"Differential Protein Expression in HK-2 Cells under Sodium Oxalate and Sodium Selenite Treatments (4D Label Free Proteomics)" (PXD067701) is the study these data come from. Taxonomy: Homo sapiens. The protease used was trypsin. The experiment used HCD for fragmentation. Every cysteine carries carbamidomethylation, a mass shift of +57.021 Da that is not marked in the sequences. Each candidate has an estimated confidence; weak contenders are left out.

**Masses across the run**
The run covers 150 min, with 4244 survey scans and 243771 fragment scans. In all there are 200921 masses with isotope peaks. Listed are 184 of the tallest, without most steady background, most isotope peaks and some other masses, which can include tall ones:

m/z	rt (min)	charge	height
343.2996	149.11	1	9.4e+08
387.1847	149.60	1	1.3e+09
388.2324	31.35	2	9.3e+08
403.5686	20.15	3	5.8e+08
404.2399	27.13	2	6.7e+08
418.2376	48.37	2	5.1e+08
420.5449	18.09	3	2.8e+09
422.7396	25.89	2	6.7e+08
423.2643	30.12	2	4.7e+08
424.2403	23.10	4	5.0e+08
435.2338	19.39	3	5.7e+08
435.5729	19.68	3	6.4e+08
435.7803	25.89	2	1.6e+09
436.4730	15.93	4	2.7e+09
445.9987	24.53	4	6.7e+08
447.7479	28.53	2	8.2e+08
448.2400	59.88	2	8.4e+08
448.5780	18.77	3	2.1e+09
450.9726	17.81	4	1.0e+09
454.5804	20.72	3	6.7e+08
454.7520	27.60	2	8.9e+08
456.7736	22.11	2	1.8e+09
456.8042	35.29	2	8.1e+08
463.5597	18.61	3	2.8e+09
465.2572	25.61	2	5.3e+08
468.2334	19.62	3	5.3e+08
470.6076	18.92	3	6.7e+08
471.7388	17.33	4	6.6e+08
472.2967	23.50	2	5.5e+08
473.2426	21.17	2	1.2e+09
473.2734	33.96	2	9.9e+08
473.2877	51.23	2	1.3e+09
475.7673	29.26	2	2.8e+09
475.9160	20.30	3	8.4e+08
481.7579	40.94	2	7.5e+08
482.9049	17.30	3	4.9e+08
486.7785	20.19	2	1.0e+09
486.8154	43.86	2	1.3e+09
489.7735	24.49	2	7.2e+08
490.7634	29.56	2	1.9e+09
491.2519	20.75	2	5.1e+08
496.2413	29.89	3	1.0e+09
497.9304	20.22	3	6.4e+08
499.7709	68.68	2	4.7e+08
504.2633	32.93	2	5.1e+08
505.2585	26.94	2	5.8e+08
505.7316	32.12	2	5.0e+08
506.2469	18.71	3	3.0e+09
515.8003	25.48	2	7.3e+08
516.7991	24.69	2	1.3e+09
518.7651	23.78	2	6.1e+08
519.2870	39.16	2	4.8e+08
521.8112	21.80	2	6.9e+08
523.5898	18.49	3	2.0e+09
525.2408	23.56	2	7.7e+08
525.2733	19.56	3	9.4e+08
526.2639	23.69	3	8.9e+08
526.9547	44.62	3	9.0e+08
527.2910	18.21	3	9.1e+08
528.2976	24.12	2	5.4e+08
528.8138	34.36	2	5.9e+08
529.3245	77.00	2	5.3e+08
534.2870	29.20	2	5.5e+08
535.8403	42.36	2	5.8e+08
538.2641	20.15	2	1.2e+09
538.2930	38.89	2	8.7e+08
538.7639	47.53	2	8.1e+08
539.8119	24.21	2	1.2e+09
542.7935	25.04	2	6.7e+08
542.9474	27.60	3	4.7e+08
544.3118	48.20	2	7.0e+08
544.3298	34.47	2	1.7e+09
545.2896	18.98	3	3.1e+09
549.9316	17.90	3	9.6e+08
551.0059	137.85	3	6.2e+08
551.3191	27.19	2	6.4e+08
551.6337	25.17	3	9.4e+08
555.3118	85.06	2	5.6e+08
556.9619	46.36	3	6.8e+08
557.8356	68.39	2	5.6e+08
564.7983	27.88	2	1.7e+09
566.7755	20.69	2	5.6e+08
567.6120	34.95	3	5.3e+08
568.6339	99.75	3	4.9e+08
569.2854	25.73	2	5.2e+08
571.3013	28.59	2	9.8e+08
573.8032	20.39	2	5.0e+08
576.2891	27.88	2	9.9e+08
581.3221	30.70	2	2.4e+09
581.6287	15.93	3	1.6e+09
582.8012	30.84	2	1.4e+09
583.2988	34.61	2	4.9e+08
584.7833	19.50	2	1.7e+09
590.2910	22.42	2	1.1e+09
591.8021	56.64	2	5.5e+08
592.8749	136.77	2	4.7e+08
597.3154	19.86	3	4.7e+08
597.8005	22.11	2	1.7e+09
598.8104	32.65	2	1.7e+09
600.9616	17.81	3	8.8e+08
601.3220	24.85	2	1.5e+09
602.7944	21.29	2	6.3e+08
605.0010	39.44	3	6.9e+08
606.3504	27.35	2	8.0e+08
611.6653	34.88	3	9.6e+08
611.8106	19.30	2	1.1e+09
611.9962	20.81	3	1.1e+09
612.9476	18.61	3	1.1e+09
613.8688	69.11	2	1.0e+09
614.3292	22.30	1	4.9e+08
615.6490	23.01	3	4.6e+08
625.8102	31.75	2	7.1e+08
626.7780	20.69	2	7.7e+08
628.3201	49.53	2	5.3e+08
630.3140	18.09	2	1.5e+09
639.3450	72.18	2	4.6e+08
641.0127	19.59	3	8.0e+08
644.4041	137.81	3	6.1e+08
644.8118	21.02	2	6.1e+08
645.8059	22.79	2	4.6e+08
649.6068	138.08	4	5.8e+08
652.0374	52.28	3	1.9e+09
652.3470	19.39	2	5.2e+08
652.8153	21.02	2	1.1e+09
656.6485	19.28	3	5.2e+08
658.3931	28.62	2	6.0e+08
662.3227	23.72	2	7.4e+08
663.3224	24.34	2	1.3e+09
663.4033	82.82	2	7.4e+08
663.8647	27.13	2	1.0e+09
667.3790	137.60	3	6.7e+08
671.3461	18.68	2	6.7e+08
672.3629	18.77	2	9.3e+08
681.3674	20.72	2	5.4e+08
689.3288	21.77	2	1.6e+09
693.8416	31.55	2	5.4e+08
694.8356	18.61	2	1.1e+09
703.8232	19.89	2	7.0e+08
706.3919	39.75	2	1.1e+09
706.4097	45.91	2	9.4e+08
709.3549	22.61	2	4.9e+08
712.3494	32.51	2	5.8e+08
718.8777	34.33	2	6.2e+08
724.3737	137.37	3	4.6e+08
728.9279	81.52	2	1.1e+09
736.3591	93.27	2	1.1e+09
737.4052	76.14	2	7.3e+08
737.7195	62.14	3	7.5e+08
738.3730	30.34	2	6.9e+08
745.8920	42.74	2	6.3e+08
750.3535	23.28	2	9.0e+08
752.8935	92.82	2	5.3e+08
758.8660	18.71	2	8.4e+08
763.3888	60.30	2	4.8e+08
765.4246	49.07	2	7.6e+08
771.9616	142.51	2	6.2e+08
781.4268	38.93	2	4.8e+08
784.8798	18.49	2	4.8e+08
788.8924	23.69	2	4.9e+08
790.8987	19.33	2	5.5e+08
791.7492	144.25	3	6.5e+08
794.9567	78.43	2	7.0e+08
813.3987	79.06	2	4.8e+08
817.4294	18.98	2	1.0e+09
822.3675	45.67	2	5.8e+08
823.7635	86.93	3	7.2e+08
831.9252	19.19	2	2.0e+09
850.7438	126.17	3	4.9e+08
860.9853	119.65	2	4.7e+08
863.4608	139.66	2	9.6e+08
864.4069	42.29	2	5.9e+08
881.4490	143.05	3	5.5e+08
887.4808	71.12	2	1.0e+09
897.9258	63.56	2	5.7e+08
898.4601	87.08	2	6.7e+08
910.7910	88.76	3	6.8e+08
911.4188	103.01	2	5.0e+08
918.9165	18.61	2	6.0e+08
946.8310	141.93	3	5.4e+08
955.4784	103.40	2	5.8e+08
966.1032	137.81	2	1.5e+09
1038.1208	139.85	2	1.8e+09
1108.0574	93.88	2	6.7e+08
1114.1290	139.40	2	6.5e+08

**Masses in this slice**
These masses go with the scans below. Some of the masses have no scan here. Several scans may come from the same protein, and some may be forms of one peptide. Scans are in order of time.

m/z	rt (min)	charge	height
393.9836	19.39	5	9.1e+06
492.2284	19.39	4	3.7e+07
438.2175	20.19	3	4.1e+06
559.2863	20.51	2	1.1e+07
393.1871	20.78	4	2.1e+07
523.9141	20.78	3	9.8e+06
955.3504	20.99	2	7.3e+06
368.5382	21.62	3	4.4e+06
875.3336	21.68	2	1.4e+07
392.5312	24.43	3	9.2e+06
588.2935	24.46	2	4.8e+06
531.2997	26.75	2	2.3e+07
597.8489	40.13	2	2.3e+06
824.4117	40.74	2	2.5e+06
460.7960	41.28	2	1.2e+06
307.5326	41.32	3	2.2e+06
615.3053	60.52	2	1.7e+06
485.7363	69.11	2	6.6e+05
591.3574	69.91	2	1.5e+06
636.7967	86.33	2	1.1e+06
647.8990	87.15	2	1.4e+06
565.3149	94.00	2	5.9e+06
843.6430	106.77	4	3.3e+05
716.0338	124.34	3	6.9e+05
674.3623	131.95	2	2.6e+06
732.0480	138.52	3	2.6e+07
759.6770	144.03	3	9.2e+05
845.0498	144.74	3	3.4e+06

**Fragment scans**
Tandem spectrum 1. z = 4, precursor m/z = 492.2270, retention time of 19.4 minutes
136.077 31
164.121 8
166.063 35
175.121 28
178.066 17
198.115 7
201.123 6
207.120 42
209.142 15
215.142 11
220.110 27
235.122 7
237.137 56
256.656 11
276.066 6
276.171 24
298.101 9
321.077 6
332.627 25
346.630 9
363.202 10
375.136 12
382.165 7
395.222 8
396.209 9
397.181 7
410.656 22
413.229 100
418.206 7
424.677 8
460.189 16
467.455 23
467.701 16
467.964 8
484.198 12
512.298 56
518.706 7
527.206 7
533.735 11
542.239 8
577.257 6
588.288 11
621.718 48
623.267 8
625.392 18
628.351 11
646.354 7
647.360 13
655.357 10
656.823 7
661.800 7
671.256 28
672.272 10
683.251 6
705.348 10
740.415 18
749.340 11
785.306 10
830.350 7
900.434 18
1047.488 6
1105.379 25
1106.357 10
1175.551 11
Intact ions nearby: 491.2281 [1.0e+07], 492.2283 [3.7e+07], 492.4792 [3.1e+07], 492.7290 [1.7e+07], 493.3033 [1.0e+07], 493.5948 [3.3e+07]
Explained peaks: 175.121 (y1), 276.171 (y2), 413.229 (y3), 207.120 (y3^2+), 512.298 (y4), 256.656 (y4^2+), 625.392 (y5), 740.415 (y6), 900.434 (y7), 1175.551 (y10), 588.288 (y10^2+), 656.823 (y11^2+), 705.348 (y12^2+), 577.257 (y14^3+), 467.455 (y15^4+), 237.137 (b2), 424.677 (b7^2+), 460.189 (b8^2+), 533.735 (b9^2+), 671.256 (b11^2+), 395.222 (y3-H2O), 396.209 (y3-NH3), 198.115 (y3-H2O^2+), 209.142 (a2), 235.122 (internal PH), 276.066 (internal CD), 298.101 (internal HC)
Suggested sequence: VHCCPHGAFCDLVHTR
Est. probability: 0.99
Alternative assignments: nothing close
From: Progranulin (GRN, P28799)

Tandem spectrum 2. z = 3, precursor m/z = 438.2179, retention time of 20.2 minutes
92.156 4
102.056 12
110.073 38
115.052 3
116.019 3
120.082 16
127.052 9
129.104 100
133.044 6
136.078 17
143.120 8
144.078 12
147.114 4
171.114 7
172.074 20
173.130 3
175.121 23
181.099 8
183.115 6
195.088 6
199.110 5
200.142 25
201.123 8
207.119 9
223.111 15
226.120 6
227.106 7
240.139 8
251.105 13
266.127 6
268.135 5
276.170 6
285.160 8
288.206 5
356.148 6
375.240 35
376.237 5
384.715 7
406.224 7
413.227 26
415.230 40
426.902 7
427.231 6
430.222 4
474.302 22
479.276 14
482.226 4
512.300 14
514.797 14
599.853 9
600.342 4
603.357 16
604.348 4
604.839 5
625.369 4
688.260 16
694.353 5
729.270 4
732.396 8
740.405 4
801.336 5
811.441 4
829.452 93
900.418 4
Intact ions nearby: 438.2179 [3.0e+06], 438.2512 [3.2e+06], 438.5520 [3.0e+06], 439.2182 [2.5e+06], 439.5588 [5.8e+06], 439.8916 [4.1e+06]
Relative to scan 1, this peptide measures about 653.25 Da lighter. Recurring here: that scan's y1, y2, y3, y3^2+, y4 and y6.
Explained peaks: 175.121 (y1), 276.170 (y2), 413.227 (y3), 207.119 (y3^2+), 512.300 (y4), 625.369 (y5), 740.405 (y6), 195.088 (b2), 266.127 (b3), 688.260 (b6), 801.336 (b7), 900.418 (b8), 110.073 (imm H), 120.082 (imm F), 133.044 (imm C(cam))
Suggested sequence: HGAFCDLVHTR
Est. probability: 0.99
Alternative assignments: nothing close
From: Progranulin (GRN, P28799)

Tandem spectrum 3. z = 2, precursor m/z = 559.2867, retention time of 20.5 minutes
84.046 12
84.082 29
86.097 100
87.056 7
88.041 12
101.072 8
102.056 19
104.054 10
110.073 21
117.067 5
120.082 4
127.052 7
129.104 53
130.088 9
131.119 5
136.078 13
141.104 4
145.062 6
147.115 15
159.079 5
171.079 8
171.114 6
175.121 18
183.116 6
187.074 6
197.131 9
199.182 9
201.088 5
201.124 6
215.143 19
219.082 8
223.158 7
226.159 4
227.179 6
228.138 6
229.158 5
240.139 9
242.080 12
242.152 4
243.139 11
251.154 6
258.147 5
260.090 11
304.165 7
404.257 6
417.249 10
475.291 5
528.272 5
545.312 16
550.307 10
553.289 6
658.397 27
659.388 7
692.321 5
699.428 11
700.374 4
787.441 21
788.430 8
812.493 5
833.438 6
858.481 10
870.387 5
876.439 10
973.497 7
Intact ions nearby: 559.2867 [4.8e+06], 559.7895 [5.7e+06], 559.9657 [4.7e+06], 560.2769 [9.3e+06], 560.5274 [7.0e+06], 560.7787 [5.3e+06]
Explained peaks: 175.121 (y1), 304.165 (y2), 417.249 (y3), 545.312 (y4), 658.397 (y5), 787.441 (y6), 858.481 (y7), 973.497 (y8), 145.062 (b2), 260.090 (b3), 127.052 (b2-H2O), 242.080 (b3-H2O), 117.067 (a2), 84.046 (imm E-H2O), 86.097 (imm L/I), 88.041 (imm D), 101.072 (imm Q), 102.056 (imm E)
Suggested sequence: GSDAELQIER
Est. probability: 0.99
Alternative assignments: nothing close
From: Peptidyl-prolyl cis-trans isomerase FKBP9 (FKBP9, O95302)

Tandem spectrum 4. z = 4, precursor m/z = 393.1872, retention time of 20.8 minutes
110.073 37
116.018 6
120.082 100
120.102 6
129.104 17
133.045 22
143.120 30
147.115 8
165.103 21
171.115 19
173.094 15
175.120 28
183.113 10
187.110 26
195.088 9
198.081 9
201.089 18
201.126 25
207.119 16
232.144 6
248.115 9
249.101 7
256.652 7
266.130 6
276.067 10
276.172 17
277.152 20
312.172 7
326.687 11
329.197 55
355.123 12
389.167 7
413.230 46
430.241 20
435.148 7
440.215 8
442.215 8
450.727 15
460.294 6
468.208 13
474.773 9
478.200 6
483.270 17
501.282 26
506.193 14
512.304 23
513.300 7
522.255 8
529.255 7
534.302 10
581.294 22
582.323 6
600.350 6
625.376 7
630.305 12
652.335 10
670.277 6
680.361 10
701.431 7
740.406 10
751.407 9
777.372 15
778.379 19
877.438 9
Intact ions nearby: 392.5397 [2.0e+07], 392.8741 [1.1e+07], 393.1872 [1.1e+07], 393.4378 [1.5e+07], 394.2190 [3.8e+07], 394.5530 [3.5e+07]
Against scan 2, the neutral mass is about 257.09 Da heavier. Recurring here: scan 2's y1, y2, y3, y3^2+, y4, y5 and y6.
Explained peaks: 175.120 (y1), 276.172 (y2), 413.230 (y3), 207.119 (y3^2+), 512.304 (y4), 256.652 (y4^2+), 625.376 (y5), 740.406 (y6), 450.727 (y7^2+), 198.081 (b3^2+), 670.277 (b6), 442.215 (y7-NH3^2+), 133.045 (a1), 110.073 (imm H), 120.082 (imm F)
Suggested sequence: CPHGAFCDLVHTR
Est. probability: 0.99
Alternative assignments: nothing close
From: Progranulin (GRN, P28799)

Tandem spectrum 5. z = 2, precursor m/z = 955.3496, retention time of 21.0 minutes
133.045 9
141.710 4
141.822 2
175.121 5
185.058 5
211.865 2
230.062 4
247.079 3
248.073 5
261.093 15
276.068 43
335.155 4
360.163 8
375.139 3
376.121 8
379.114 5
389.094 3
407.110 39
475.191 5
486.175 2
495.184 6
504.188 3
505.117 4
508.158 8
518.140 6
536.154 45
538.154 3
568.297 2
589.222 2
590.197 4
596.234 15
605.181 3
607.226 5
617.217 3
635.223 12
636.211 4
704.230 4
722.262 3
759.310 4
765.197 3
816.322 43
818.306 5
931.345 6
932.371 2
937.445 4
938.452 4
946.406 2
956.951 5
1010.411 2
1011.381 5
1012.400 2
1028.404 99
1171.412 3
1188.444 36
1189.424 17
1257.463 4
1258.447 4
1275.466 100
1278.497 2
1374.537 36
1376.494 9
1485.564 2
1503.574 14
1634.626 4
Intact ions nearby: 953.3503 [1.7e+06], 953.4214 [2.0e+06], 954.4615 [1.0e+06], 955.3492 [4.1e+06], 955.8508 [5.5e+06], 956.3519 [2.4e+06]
Explained peaks: 175.121 (y1), 335.155 (y2), 495.184 (y3), 596.234 (y4), 816.322 (y6), 931.345 (y7), 1028.404 (y8), 1188.444 (y9), 1275.466 (y10), 1374.537 (y11), 1503.574 (y12), 1634.626 (y13), 276.068 (b2), 407.110 (b3), 536.154 (b4), 635.223 (b5), 722.262 (b6), 1011.381 (y8-NH3), 1171.412 (y9-NH3), 1257.463 (y10-H2O), 1258.447 (y10-NH3), 1485.564 (y12-H2O), 389.094 (b3-H2O), 518.140 (b4-H2O), 617.217 (b5-H2O), 133.045 (a1), 248.073 (a2), 379.114 (a3), 508.158 (a4), 607.226 (a5), 247.079 (internal DM), 261.093 (internal ME), 360.163 (internal MEV), 376.121 (internal DME), 475.191 (internal DMEV)
Suggested sequence: CDMEVSCPDGYTCCR
Est. probability: 0.99
Alternative assignments: nothing close
From: Progranulin (GRN, P28799)

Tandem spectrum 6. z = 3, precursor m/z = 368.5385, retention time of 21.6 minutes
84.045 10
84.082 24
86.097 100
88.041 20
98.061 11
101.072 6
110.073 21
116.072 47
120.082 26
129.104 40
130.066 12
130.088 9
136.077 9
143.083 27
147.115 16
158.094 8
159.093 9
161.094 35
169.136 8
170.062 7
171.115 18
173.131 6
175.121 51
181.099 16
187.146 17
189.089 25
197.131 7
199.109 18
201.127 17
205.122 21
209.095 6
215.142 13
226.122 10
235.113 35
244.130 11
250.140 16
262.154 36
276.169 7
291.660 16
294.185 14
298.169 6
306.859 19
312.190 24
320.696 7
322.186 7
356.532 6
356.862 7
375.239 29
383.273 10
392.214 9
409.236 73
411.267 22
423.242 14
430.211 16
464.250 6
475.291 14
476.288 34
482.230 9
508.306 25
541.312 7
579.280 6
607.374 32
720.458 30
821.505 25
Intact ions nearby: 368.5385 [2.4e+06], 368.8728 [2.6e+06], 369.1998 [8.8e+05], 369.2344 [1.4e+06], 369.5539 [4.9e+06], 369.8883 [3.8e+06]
Explained peaks: 175.121 (y1), 262.154 (y2), 375.239 (y3), 476.288 (y4), 244.130 (b2), 430.211 (b3), 158.094 (y1-NH3), 226.122 (b2-H2O), 88.041 (a1), 84.082 (imm K-NH3), 86.097 (imm L/I), 159.093 (imm W)
Suggested sequence: DKWPTTLSR
Est. probability: 0.98
Alternative assignments: nothing close
From: Progranulin (GRN, P28799)

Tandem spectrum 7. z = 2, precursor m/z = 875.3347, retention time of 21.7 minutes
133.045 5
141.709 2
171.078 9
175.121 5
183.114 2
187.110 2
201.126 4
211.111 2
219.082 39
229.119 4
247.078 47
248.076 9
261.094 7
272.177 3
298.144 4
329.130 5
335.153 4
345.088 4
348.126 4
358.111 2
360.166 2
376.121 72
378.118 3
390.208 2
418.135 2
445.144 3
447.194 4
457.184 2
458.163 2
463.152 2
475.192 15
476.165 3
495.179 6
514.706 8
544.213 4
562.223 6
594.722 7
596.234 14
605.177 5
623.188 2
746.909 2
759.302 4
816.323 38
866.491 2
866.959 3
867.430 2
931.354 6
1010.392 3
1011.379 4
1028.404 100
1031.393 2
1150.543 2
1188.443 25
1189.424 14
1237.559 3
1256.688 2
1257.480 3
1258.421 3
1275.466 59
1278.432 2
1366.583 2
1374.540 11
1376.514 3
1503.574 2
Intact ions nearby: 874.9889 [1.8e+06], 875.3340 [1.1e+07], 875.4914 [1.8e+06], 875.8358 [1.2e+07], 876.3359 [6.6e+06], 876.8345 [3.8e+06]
Relative to scan 5, the neutral mass is about 160.03 Da lighter. Shared peaks include scan 5's y4, y6, y7, y8, y9, y10, y11 and y12. Moved by the same mass: scan 5's b3 to 247.078 (b2 here), b4 to 376.121 (b3 here), b5 to 475.192 (b4 here), b6 to 562.223 (b5 here).
Explained peaks: 175.121 (y1), 335.153 (y2), 596.234 (y4), 759.302 (y5), 816.323 (y6), 931.354 (y7), 1028.404 (y8), 514.706 (y8^2+), 1188.443 (y9), 594.722 (y9^2+), 1275.466 (y10), 1374.540 (y11), 1503.574 (y12), 247.078 (b2), 376.121 (b3), 475.192 (b4), 562.223 (b5), 1010.392 (y8-H2O), 1011.379 (y8-NH3), 358.111 (b3-H2O), 457.184 (b4-H2O), 544.213 (b5-H2O), 219.082 (a2), 348.126 (a3), 447.194 (a4), 187.110 (internal VS), 201.126 (internal EV-CO), 211.111 (internal EV-H2O), 229.119 (internal EV), 261.094 (internal ME), 133.045 (imm C(cam))
Suggested sequence: DMEVSCPDGYTCCR
Est. probability: 0.99
Alternative assignments: nothing close
From: Progranulin (GRN, P28799)

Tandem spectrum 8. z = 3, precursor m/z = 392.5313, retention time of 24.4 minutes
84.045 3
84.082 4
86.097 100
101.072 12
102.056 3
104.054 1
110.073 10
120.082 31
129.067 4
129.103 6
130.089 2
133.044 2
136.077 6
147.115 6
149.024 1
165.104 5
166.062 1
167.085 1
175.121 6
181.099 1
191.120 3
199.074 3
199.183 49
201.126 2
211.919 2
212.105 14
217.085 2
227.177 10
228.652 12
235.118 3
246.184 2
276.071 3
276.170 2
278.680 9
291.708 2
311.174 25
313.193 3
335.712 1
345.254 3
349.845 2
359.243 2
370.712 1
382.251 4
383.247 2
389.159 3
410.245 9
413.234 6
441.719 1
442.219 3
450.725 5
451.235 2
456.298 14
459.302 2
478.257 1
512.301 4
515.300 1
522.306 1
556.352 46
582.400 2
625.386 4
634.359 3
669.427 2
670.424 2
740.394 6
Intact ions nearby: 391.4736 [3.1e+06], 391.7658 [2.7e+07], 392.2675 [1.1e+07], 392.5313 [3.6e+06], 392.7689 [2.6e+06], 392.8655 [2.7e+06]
Relative to scan 2, the neutral mass is about 137.06 Da lighter. The peaks in common include scan 2's y1, y2, y3 and y4. Shifted by that mass: that scan's b3 to 129.067 (b2 here).
Explained peaks: 175.121 (y1), 276.170 (y2), 413.234 (y3), 512.301 (y4), 625.386 (y5), 370.712 (y6^2+), 450.725 (y7^2+), 349.845 (y8^3+), 129.067 (b2), 441.719 (y7-H2O^2+), 101.072 (a2), 86.097 (imm L/I), 110.073 (imm H), 120.082 (imm F), 133.044 (imm C(cam))
Suggested sequence: GAFCDLVHTR
Est. probability: 0.95
Alternative assignments: nothing close
From: Progranulin (GRN, P28799)

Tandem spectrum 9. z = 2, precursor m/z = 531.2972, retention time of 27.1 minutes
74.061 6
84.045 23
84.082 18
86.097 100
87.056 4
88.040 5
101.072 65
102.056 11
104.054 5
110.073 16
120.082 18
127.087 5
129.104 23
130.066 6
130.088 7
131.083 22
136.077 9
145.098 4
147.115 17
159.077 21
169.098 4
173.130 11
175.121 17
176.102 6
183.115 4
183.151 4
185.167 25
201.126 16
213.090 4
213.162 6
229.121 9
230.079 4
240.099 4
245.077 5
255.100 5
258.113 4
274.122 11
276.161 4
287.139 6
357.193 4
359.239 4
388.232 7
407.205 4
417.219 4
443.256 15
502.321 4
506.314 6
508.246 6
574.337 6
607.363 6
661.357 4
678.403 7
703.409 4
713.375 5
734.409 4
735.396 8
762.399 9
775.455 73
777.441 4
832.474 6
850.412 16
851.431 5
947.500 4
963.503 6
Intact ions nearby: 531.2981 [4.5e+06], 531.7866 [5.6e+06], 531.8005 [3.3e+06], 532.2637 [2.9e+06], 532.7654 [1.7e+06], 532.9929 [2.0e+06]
Explained peaks: 175.121 (y1), 506.314 (y4), 607.363 (y5), 678.403 (y6), 775.455 (y7), 388.232 (y7^2+), 159.077 (b2), 287.139 (b3), 443.256 (y8-H2O^2+), 131.083 (a2), 169.098 (internal PA), 417.219 (internal PATF), 74.061 (imm T), 84.045 (imm Q-NH3), 86.097 (imm L/I), 101.072 (imm Q), 120.082 (imm F)
Suggested sequence: SAQPATFLAR
Est. probability: 0.99
Alternative assignments: nothing close
From: Progranulin (GRN, P28799)

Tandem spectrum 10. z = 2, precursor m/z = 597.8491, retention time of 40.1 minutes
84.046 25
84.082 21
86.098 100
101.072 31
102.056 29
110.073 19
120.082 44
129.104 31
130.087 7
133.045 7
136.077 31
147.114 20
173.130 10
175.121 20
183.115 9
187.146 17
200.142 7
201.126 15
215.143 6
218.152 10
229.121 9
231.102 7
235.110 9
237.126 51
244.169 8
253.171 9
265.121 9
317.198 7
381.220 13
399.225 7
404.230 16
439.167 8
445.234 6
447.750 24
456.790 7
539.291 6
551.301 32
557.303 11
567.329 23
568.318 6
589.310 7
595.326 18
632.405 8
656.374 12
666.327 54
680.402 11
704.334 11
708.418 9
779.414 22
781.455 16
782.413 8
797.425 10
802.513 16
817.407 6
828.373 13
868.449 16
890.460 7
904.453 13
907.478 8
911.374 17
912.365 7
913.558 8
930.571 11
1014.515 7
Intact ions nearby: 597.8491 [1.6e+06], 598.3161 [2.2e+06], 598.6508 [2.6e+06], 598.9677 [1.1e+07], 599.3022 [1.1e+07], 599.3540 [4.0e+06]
Explained peaks: 147.114 (y1), 632.405 (y6), 802.513 (y8), 930.571 (y9), 265.121 (b2), 129.104 (y1-H2O), 130.087 (y1-NH3), 237.126 (a2), 84.046 (imm Q-NH3), 84.082 (imm K-NH3), 86.098 (imm L/I), 101.072 (imm Q), 136.077 (imm Y)
Suggested sequence: TYQGLTATVLK
Est. probability: 0.75
Alternative assignments: nothing close
From: Tricarboxylate transport protein, mitochondrial (SLC25A1, P53007), if the peptide is right

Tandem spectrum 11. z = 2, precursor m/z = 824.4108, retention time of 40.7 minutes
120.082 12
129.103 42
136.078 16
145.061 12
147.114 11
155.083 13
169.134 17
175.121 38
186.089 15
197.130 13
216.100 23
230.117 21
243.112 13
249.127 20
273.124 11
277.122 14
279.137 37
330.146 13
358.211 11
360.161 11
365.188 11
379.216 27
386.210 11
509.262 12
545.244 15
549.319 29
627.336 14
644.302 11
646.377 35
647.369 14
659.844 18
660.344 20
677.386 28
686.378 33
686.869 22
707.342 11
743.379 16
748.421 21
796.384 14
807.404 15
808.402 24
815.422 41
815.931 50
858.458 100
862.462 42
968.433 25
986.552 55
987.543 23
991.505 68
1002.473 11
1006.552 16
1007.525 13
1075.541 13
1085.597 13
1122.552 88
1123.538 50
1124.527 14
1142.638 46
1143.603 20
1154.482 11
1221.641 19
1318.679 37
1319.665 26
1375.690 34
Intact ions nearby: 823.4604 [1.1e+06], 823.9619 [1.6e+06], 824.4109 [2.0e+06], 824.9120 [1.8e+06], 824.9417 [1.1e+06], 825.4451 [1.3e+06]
Explained peaks: 175.121 (y1), 379.216 (y3), 549.319 (y5), 677.386 (y6), 748.421 (y7), 862.462 (y8), 991.505 (y9), 1122.552 (y10), 1221.641 (y11), 1318.679 (y12), 659.844 (y12^2+), 1375.690 (y13), 145.061 (b2), 273.124 (b3), 330.146 (b4), 660.344 (y6-NH3), 743.379 (y14-H2O^2+), 815.422 (parent-H2O^2+), 243.112 (internal GQG), 360.161 (internal VME), 120.082 (imm F), 815.931 (parent-H2O^2+ isotope)
Suggested sequence: SGQGPVMENAQGLGFR
Est. probability: 0.99
Alternative assignments: nothing close
From: Haloacid dehalogenase-like hydrolase domain-containing 5 (HDHD5, Q9BXW7)

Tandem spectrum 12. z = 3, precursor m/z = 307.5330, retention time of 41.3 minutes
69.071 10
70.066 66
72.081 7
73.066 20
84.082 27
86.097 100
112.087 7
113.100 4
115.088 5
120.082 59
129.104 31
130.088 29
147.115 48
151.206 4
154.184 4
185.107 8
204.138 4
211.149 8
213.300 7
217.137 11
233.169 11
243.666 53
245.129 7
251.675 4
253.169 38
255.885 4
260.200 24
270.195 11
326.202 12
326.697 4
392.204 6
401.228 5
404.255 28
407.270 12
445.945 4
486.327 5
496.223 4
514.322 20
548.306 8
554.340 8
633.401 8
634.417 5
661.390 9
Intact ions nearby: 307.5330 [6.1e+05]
Explained peaks: 147.115 (y1), 260.200 (y2), 407.270 (y3), 204.138 (y3^2+), 554.340 (y4), 326.202 (y5^2+), 404.255 (y6^2+), 270.195 (b2), 514.322 (b4), 661.390 (b5), 129.104 (y1-H2O), 130.088 (y1-NH3), 253.169 (b2-NH3), 486.327 (a4), 392.204 (internal PFF), 548.306 (internal RPFF), 70.066 (imm P), 84.082 (imm K-NH3), 86.097 (imm L/I), 112.087 (imm R-NH3), 120.082 (imm F)
Suggested sequence: IRPFFLK
Est. probability: 0.99
Alternative assignments: nothing close
From: Receptor expression-enhancing protein 5 (REEP5, Q00765)

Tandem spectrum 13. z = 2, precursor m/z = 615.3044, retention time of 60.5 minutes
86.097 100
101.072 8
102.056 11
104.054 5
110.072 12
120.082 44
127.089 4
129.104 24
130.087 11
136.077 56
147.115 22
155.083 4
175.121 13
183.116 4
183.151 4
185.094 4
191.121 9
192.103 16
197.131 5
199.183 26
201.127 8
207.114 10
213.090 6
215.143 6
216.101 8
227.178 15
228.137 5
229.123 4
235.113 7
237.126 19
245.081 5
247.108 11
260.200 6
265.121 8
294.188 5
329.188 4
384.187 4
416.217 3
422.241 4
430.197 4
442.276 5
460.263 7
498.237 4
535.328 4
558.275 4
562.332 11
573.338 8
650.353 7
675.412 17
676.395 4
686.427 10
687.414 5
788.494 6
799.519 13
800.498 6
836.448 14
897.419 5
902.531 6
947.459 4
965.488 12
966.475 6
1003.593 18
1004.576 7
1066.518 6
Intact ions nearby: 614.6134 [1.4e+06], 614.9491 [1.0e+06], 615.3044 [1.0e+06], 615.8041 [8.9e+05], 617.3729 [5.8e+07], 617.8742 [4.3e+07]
Explained peaks: 147.115 (y1), 294.188 (y2), 422.241 (y3), 535.328 (y4), 650.353 (y5), 836.448 (y6), 965.488 (y7), 1066.518 (y8), 265.121 (b2), 129.104 (y1-H2O), 130.087 (y1-NH3), 947.459 (y7-H2O), 247.108 (b2-H2O), 237.126 (a2), 86.097 (imm L/I), 101.072 (imm Q), 102.056 (imm E), 120.082 (imm F), 136.077 (imm Y)
Suggested sequence: YTEWDLQFK
Est. probability: 0.99
Alternative assignments: nothing close
From: Alpha-mannosidase 2 (MAN2A1, Q16706)

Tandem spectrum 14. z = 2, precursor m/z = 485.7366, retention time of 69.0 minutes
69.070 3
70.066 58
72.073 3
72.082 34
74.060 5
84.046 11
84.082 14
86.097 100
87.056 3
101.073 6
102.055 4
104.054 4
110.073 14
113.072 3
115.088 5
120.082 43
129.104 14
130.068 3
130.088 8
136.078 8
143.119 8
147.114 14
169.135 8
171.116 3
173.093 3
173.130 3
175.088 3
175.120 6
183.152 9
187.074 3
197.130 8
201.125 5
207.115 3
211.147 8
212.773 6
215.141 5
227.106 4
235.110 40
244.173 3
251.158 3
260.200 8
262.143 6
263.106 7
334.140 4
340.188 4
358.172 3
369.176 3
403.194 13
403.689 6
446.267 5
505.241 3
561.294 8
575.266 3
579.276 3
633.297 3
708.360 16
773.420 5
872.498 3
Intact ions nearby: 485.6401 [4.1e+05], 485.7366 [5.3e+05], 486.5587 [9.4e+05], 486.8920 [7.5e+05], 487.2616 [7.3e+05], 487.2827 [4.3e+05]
Explained peaks: 147.114 (y1), 262.143 (y2), 446.267 (y4), 561.294 (y5), 708.360 (y6), 263.106 (b2), 129.104 (y1-H2O), 130.088 (y1-NH3), 235.110 (a2), 187.074 (internal DA), 84.082 (imm K-NH3), 86.097 (imm L/I), 120.082 (imm F)
Suggested sequence: DFFDALDK
Est. probability: 0.80
Alternative assignments: nothing close
From: Alpha-mannosidase 2 (MAN2A1, Q16706), if the peptide is right

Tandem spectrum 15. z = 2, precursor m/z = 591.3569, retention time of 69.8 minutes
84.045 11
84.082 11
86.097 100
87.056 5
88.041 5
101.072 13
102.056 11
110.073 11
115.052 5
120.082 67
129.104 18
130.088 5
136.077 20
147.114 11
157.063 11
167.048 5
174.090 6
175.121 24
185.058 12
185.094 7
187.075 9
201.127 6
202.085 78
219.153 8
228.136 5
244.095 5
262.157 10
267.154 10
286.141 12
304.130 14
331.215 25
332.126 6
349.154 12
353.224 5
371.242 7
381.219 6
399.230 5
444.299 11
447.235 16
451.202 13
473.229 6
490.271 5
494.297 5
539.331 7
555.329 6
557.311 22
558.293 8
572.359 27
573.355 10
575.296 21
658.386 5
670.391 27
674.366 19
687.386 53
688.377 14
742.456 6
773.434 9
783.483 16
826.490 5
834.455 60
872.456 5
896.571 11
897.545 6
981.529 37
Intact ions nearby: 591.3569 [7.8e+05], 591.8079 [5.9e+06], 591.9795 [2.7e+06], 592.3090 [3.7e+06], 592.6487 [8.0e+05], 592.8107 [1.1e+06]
Explained peaks: 175.121 (y1), 371.242 (y3), 557.311 (y5), 670.391 (y6), 783.483 (y7), 896.571 (y8), 187.075 (b2), 286.141 (b3), 399.230 (b4), 381.219 (b4-H2O), 494.297 (b5-H2O), 102.056 (a1), 84.045 (imm E-H2O), 86.097 (imm L/I)
Suggested sequence: EGVLLLGEPVR
Est. probability: 0.99
Alternative assignments: nothing close
From: Haloacid dehalogenase-like hydrolase domain-containing 5 (HDHD5, Q9BXW7)

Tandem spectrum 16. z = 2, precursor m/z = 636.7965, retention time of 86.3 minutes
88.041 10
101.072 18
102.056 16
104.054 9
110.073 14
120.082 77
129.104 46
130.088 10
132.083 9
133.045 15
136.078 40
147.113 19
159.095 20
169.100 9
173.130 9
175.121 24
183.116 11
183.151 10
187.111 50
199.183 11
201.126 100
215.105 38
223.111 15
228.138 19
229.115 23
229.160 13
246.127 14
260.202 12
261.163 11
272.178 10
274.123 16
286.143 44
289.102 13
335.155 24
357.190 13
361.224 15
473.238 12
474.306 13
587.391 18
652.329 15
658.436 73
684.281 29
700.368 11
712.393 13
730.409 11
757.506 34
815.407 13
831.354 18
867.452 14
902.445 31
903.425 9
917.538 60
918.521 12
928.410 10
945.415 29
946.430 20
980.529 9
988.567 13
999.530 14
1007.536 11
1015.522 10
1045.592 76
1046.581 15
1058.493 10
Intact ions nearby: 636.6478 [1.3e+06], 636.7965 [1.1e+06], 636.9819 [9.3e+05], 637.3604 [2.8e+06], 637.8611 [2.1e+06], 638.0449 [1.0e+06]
Explained peaks: 175.121 (y1), 335.155 (y2), 684.281 (y5), 831.354 (y6), 1058.493 (y8), 215.105 (b2), 88.041 (a1), 187.111 (a2), 120.082 (imm F), 133.045 (imm C(cam))
Suggested sequence: DVLNFFSDCR
Est. probability: 0.65
Alternative assignments: nothing close
From: G-rich sequence factor 1 (GRSF1, Q12849), if the peptide is right

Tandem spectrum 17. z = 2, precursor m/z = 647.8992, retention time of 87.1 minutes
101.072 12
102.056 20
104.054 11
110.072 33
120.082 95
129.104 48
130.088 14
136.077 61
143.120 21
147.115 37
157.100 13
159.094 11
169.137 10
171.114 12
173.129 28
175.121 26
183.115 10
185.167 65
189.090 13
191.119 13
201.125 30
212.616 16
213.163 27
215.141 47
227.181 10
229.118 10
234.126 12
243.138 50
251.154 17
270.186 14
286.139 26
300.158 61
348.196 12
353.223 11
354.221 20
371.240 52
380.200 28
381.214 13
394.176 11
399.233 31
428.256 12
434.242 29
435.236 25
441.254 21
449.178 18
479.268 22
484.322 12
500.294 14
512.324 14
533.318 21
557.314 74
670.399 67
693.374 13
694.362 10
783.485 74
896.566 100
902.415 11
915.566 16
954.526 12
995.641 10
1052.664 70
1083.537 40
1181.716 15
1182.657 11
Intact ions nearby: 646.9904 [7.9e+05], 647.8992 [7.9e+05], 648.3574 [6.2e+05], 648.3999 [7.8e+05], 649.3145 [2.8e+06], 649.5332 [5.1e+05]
Compared with scan 15, the neutral mass is about 113.08 Da heavier. Recurring here: scan 15's y1, y5, y6, y7 and y8. Moved by the same mass: that scan's b2 to 300.158 (b3 here), b3 to 399.233 (b4 here).
Explained peaks: 175.121 (y1), 500.294 (y4), 557.314 (y5), 670.399 (y6), 783.485 (y7), 896.566 (y8), 995.641 (y9), 1052.664 (y10), 1181.716 (y11), 243.138 (b2), 300.158 (b3), 399.233 (b4), 354.221 (y3-NH3), 215.141 (a2), 270.186 (internal GVL), 102.056 (imm E)
Suggested sequence: IEGVLLLGEPVR
Est. probability: 0.99
Alternative assignments: nothing close
From: Haloacid dehalogenase-like hydrolase domain-containing 5 (HDHD5, Q9BXW7)

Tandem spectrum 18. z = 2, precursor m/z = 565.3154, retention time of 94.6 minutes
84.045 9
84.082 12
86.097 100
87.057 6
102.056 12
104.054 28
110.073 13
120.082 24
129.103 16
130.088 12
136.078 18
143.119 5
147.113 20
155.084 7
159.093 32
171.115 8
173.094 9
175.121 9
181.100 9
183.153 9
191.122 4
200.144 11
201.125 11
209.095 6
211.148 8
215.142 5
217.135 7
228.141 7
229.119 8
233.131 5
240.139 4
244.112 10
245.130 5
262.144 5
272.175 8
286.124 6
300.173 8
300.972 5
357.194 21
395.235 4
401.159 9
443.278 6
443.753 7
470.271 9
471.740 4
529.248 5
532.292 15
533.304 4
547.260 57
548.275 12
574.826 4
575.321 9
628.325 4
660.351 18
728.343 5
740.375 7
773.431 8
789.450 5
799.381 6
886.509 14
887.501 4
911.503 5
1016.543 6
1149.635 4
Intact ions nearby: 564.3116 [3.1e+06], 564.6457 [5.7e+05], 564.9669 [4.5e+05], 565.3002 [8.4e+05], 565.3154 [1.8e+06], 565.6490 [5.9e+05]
Explained peaks: 147.113 (y1), 262.144 (y2), 547.260 (y5), 660.351 (y6), 773.431 (y7), 1016.543 (y9), 171.115 (b2), 357.194 (b3), 470.271 (b4), 129.103 (y1-H2O), 130.088 (y1-NH3), 529.248 (y5-H2O), 471.740 (y8-NH3^2+), 143.119 (a2), 155.084 (internal PG), 211.148 (internal IP), 244.112 (internal GW), 286.124 (internal PGM), 300.173 (internal WL), 84.082 (imm K-NH3), 86.097 (imm L/I), 104.054 (imm M), 159.093 (imm W)
Suggested sequence: IGWLIPGMDK
Est. probability: 0.99
Alternative assignments: nothing close
From: Peptidyl-prolyl cis-trans isomerase FKBP9 (FKBP9, O95302)

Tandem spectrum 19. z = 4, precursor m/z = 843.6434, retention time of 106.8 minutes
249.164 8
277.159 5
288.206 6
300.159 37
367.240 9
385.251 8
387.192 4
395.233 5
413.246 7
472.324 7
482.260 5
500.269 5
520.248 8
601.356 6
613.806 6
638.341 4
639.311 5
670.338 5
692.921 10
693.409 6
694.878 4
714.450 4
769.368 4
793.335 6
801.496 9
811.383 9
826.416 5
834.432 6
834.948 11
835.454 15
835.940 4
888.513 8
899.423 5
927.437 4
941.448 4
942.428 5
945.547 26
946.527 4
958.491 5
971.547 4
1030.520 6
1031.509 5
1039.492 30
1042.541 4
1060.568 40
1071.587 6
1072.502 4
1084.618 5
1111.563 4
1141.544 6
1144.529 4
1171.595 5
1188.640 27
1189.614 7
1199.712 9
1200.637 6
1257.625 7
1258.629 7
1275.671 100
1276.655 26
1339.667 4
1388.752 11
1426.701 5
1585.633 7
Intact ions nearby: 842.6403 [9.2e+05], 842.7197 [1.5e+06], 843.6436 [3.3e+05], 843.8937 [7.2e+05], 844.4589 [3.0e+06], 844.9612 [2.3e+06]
Explained peaks: 639.311 (y5), 811.383 (y7), 942.428 (y8), 1039.492 (y9), 520.248 (y9^2+), 277.159 (b2), 249.164 (a2)
Suggested sequence: YITEPEMVFEEHEVNEDIQPMTAFESEK
Est. probability: 0.60
Alternative assignments: nothing close
From: G-rich sequence factor 1 (GRSF1, Q12849), if the peptide is right
Apparently also in the isolation window: EGLISQDGSSLEALLR (2+), giving 288.206 (y2), 300.159 (b3), 413.246 (b4), 801.496 (y7), 945.547 (y9), 1188.640 (y11), 1275.671 (y12), 1388.752 (y13)

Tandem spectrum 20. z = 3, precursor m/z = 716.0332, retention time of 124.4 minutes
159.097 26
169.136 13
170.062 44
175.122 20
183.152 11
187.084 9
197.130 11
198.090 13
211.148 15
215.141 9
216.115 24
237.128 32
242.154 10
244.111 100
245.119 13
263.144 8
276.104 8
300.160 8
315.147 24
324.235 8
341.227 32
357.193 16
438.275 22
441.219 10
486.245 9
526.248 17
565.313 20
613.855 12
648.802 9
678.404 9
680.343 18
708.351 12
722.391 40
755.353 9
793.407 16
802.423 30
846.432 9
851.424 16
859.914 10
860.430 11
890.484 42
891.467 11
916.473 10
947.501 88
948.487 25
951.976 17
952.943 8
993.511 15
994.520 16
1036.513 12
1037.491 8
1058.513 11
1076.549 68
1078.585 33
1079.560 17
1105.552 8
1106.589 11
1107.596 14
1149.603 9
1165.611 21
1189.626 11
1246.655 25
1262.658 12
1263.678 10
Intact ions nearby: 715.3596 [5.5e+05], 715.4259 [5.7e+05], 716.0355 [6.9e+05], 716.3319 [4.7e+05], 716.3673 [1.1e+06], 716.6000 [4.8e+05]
Explained peaks: 175.122 (y1), 678.404 (y5), 1078.585 (y9), 1165.611 (y10), 680.343 (y12^2+), 802.423 (y14^2+), 859.914 (y15^2+), 916.473 (y16^2+), 951.976 (y17^2+), 244.111 (b2), 315.147 (b3), 793.407 (y14-H2O^2+), 851.424 (y15-NH3^2+), 1036.513 (y18-NH3^2+), 216.115 (a2), 300.160 (internal AID), 526.248 (internal PFGHS)
Suggested sequence: GWAIDPFGHSPTMAYLLNR
Est. probability: 0.90
Alternative assignments: nothing close
From: Alpha-mannosidase 2 (MAN2A1, Q16706)

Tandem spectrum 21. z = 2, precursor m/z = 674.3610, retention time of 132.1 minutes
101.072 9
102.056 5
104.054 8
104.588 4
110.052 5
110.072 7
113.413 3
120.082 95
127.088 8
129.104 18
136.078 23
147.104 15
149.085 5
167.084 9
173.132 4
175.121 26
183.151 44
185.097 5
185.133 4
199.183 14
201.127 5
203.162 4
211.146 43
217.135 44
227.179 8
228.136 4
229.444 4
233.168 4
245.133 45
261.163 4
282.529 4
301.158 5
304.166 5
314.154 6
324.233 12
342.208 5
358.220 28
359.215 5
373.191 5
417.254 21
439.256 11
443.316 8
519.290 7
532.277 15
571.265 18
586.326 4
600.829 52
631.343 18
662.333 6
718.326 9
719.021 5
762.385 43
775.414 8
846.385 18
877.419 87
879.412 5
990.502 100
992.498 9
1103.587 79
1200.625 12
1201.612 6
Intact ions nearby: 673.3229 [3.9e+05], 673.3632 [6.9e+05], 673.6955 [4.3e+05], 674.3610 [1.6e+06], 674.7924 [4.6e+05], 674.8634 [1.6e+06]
Explained peaks: 175.121 (y1), 304.166 (y2), 417.254 (y3), 532.277 (y4), 631.343 (y5), 762.385 (y6), 877.419 (y7), 990.502 (y8), 1103.587 (y9), 1200.625 (y10), 600.829 (y10^2+), 245.133 (b2), 358.220 (b3), 586.326 (b5), 373.191 (y6-NH3^2+), 217.135 (a2), 183.151 (internal PL-CO), 199.183 (internal LL-CO), 211.146 (internal PL), 227.179 (internal LL), 324.233 (internal PLL), 342.208 (internal LLD), 102.056 (imm E), 104.054 (imm M), 120.082 (imm F)
Suggested sequence: FPLLDMVDLER
Est. probability: 0.99
Alternative assignments: nothing close
From: Haloacid dehalogenase-like hydrolase domain-containing 5 (HDHD5, Q9BXW7)

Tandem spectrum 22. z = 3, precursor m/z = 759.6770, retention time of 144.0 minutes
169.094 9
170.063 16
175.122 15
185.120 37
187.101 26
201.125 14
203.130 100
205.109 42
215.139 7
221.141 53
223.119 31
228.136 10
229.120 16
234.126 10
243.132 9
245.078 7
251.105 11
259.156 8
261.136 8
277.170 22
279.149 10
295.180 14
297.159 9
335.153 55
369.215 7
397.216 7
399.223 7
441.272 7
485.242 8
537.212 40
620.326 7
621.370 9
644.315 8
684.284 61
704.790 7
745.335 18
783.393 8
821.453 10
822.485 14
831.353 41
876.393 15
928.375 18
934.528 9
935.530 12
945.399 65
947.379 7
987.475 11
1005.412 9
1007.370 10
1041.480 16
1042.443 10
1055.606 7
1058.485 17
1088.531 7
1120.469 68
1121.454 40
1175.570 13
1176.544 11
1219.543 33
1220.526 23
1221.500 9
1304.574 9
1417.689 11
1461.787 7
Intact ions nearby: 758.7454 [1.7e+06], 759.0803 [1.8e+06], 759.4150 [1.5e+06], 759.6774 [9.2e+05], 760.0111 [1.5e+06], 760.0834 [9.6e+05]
Explained peaks: 175.122 (y1), 335.153 (y2), 537.212 (y4), 684.284 (y5), 831.353 (y6), 945.399 (y7), 1058.485 (y8), 745.335 (b6), 876.393 (b7), 1005.412 (b8), 1120.469 (b9), 1219.543 (b10), 928.375 (y7-NH3)
Suggested sequence: LPWSCTMEDVLNFFSDCR
Est. probability: 0.99
Alternative assignments: nothing close
From: G-rich sequence factor 1 (GRSF1, Q12849)

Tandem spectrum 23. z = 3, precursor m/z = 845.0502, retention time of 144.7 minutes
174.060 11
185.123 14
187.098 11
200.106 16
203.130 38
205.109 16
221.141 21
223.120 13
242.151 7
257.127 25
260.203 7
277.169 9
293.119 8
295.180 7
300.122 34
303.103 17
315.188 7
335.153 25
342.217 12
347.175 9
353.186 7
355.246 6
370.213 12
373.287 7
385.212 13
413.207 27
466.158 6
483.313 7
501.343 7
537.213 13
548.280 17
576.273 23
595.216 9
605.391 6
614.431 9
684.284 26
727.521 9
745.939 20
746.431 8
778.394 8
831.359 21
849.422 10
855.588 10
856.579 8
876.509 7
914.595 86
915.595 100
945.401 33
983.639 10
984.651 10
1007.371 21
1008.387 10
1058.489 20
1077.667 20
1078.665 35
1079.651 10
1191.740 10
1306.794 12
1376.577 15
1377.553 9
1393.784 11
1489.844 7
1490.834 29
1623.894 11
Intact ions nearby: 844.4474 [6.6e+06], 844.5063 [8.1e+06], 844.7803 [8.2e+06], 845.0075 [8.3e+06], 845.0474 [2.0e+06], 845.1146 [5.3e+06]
Compared with scan 22, this peptide measures about 256.12 Da heavier. Recurring here: scan 22's y2, y4, y5, y6, y7 and y8. Moved by the same mass: that scan's b9 to 1376.577 (b12 here).
Explained peaks: 335.153 (y2), 537.213 (y4), 684.284 (y5), 831.359 (y6), 945.401 (y7), 1058.489 (y8), 200.106 (b2), 257.127 (b3), 370.213 (b4), 1376.577 (b12), 353.186 (b4-NH3), 342.217 (a4)
Suggested sequence: AQGLPWSCTMEDVLNFFSDCR
Est. probability: 0.99
Alternative assignments: nothing close
From: G-rich sequence factor 1 (GRSF1, Q12849)

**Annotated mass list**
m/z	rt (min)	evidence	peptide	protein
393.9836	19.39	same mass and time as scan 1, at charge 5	VHCCPHGAFCDLVHTR	GRN
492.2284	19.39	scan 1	VHCCPHGAFCDLVHTR	GRN
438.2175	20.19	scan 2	HGAFCDLVHTR	GRN
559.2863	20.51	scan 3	GSDAELQIER	FKBP9
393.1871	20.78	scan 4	CPHGAFCDLVHTR	GRN
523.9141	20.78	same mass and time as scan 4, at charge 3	CPHGAFCDLVHTR	GRN
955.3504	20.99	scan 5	CDMEVSCPDGYTCCR	GRN
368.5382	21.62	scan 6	DKWPTTLSR	GRN
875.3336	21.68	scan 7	DMEVSCPDGYTCCR	GRN
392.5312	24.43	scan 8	GAFCDLVHTR	GRN
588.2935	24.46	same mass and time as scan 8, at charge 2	GAFCDLVHTR	GRN
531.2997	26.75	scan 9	SAQPATFLAR	GRN
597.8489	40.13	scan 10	TYQGLTATVLK (uncertain)	SLC25A1, if the peptide is right
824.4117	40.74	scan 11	SGQGPVMENAQGLGFR	HDHD5
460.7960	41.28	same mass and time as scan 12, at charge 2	IRPFFLK	REEP5
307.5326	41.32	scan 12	IRPFFLK	REEP5
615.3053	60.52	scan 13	YTEWDLQFK	MAN2A1
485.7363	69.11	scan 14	DFFDALDK (uncertain)	MAN2A1, if the peptide is right
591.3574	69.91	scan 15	EGVLLLGEPVR	HDHD5
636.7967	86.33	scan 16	DVLNFFSDCR (uncertain)	GRSF1, if the peptide is right
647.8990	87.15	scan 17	IEGVLLLGEPVR	HDHD5
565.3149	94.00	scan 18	IGWLIPGMDK	FKBP9
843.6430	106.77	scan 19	YITEPEMVFEEHEVNEDIQPMTAFESEK (uncertain)	GRSF1, if the peptide is right
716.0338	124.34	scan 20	GWAIDPFGHSPTMAYLLNR	MAN2A1
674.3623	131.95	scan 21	FPLLDMVDLER	HDHD5
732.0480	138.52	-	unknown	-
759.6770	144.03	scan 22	LPWSCTMEDVLNFFSDCR	GRSF1
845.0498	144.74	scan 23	AQGLPWSCTMEDVLNFFSDCR	GRSF1

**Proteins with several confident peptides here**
- Scans 1, 2, 4, 5, 6, 7, 8 and 9: 8 peptides of Progranulin (GRN, P28799). These scans cover residues 47-55, 162-177, 284-298 and 501-510 of its 593 residues.
- Scans 3 and 18: 2 peptides of Peptidyl-prolyl cis-trans isomerase FKBP9 (FKBP9, O95302). These scans cover residues 31-40 and 199-208 of its 570 residues.
- Scans 11, 15, 17 and 21: 4 peptides of Haloacid dehalogenase-like hydrolase domain-containing 5 (HDHD5, Q9BXW7). These scans cover residues 137-152, 164-174 and 189-200 of its 423 residues.
- Scans 13 and 20: 2 peptides of Alpha-mannosidase 2 (MAN2A1, Q16706). These scans cover residues 285-303 and 432-440 of its 1144 residues. Scan 14 may belong here too.
- Scans 22 and 23: 2 peptides of G-rich sequence factor 1 (GRSF1, Q12849). These scans cover residues 154-174 of its 480 residues. Scans 16 and 19 may belong here too.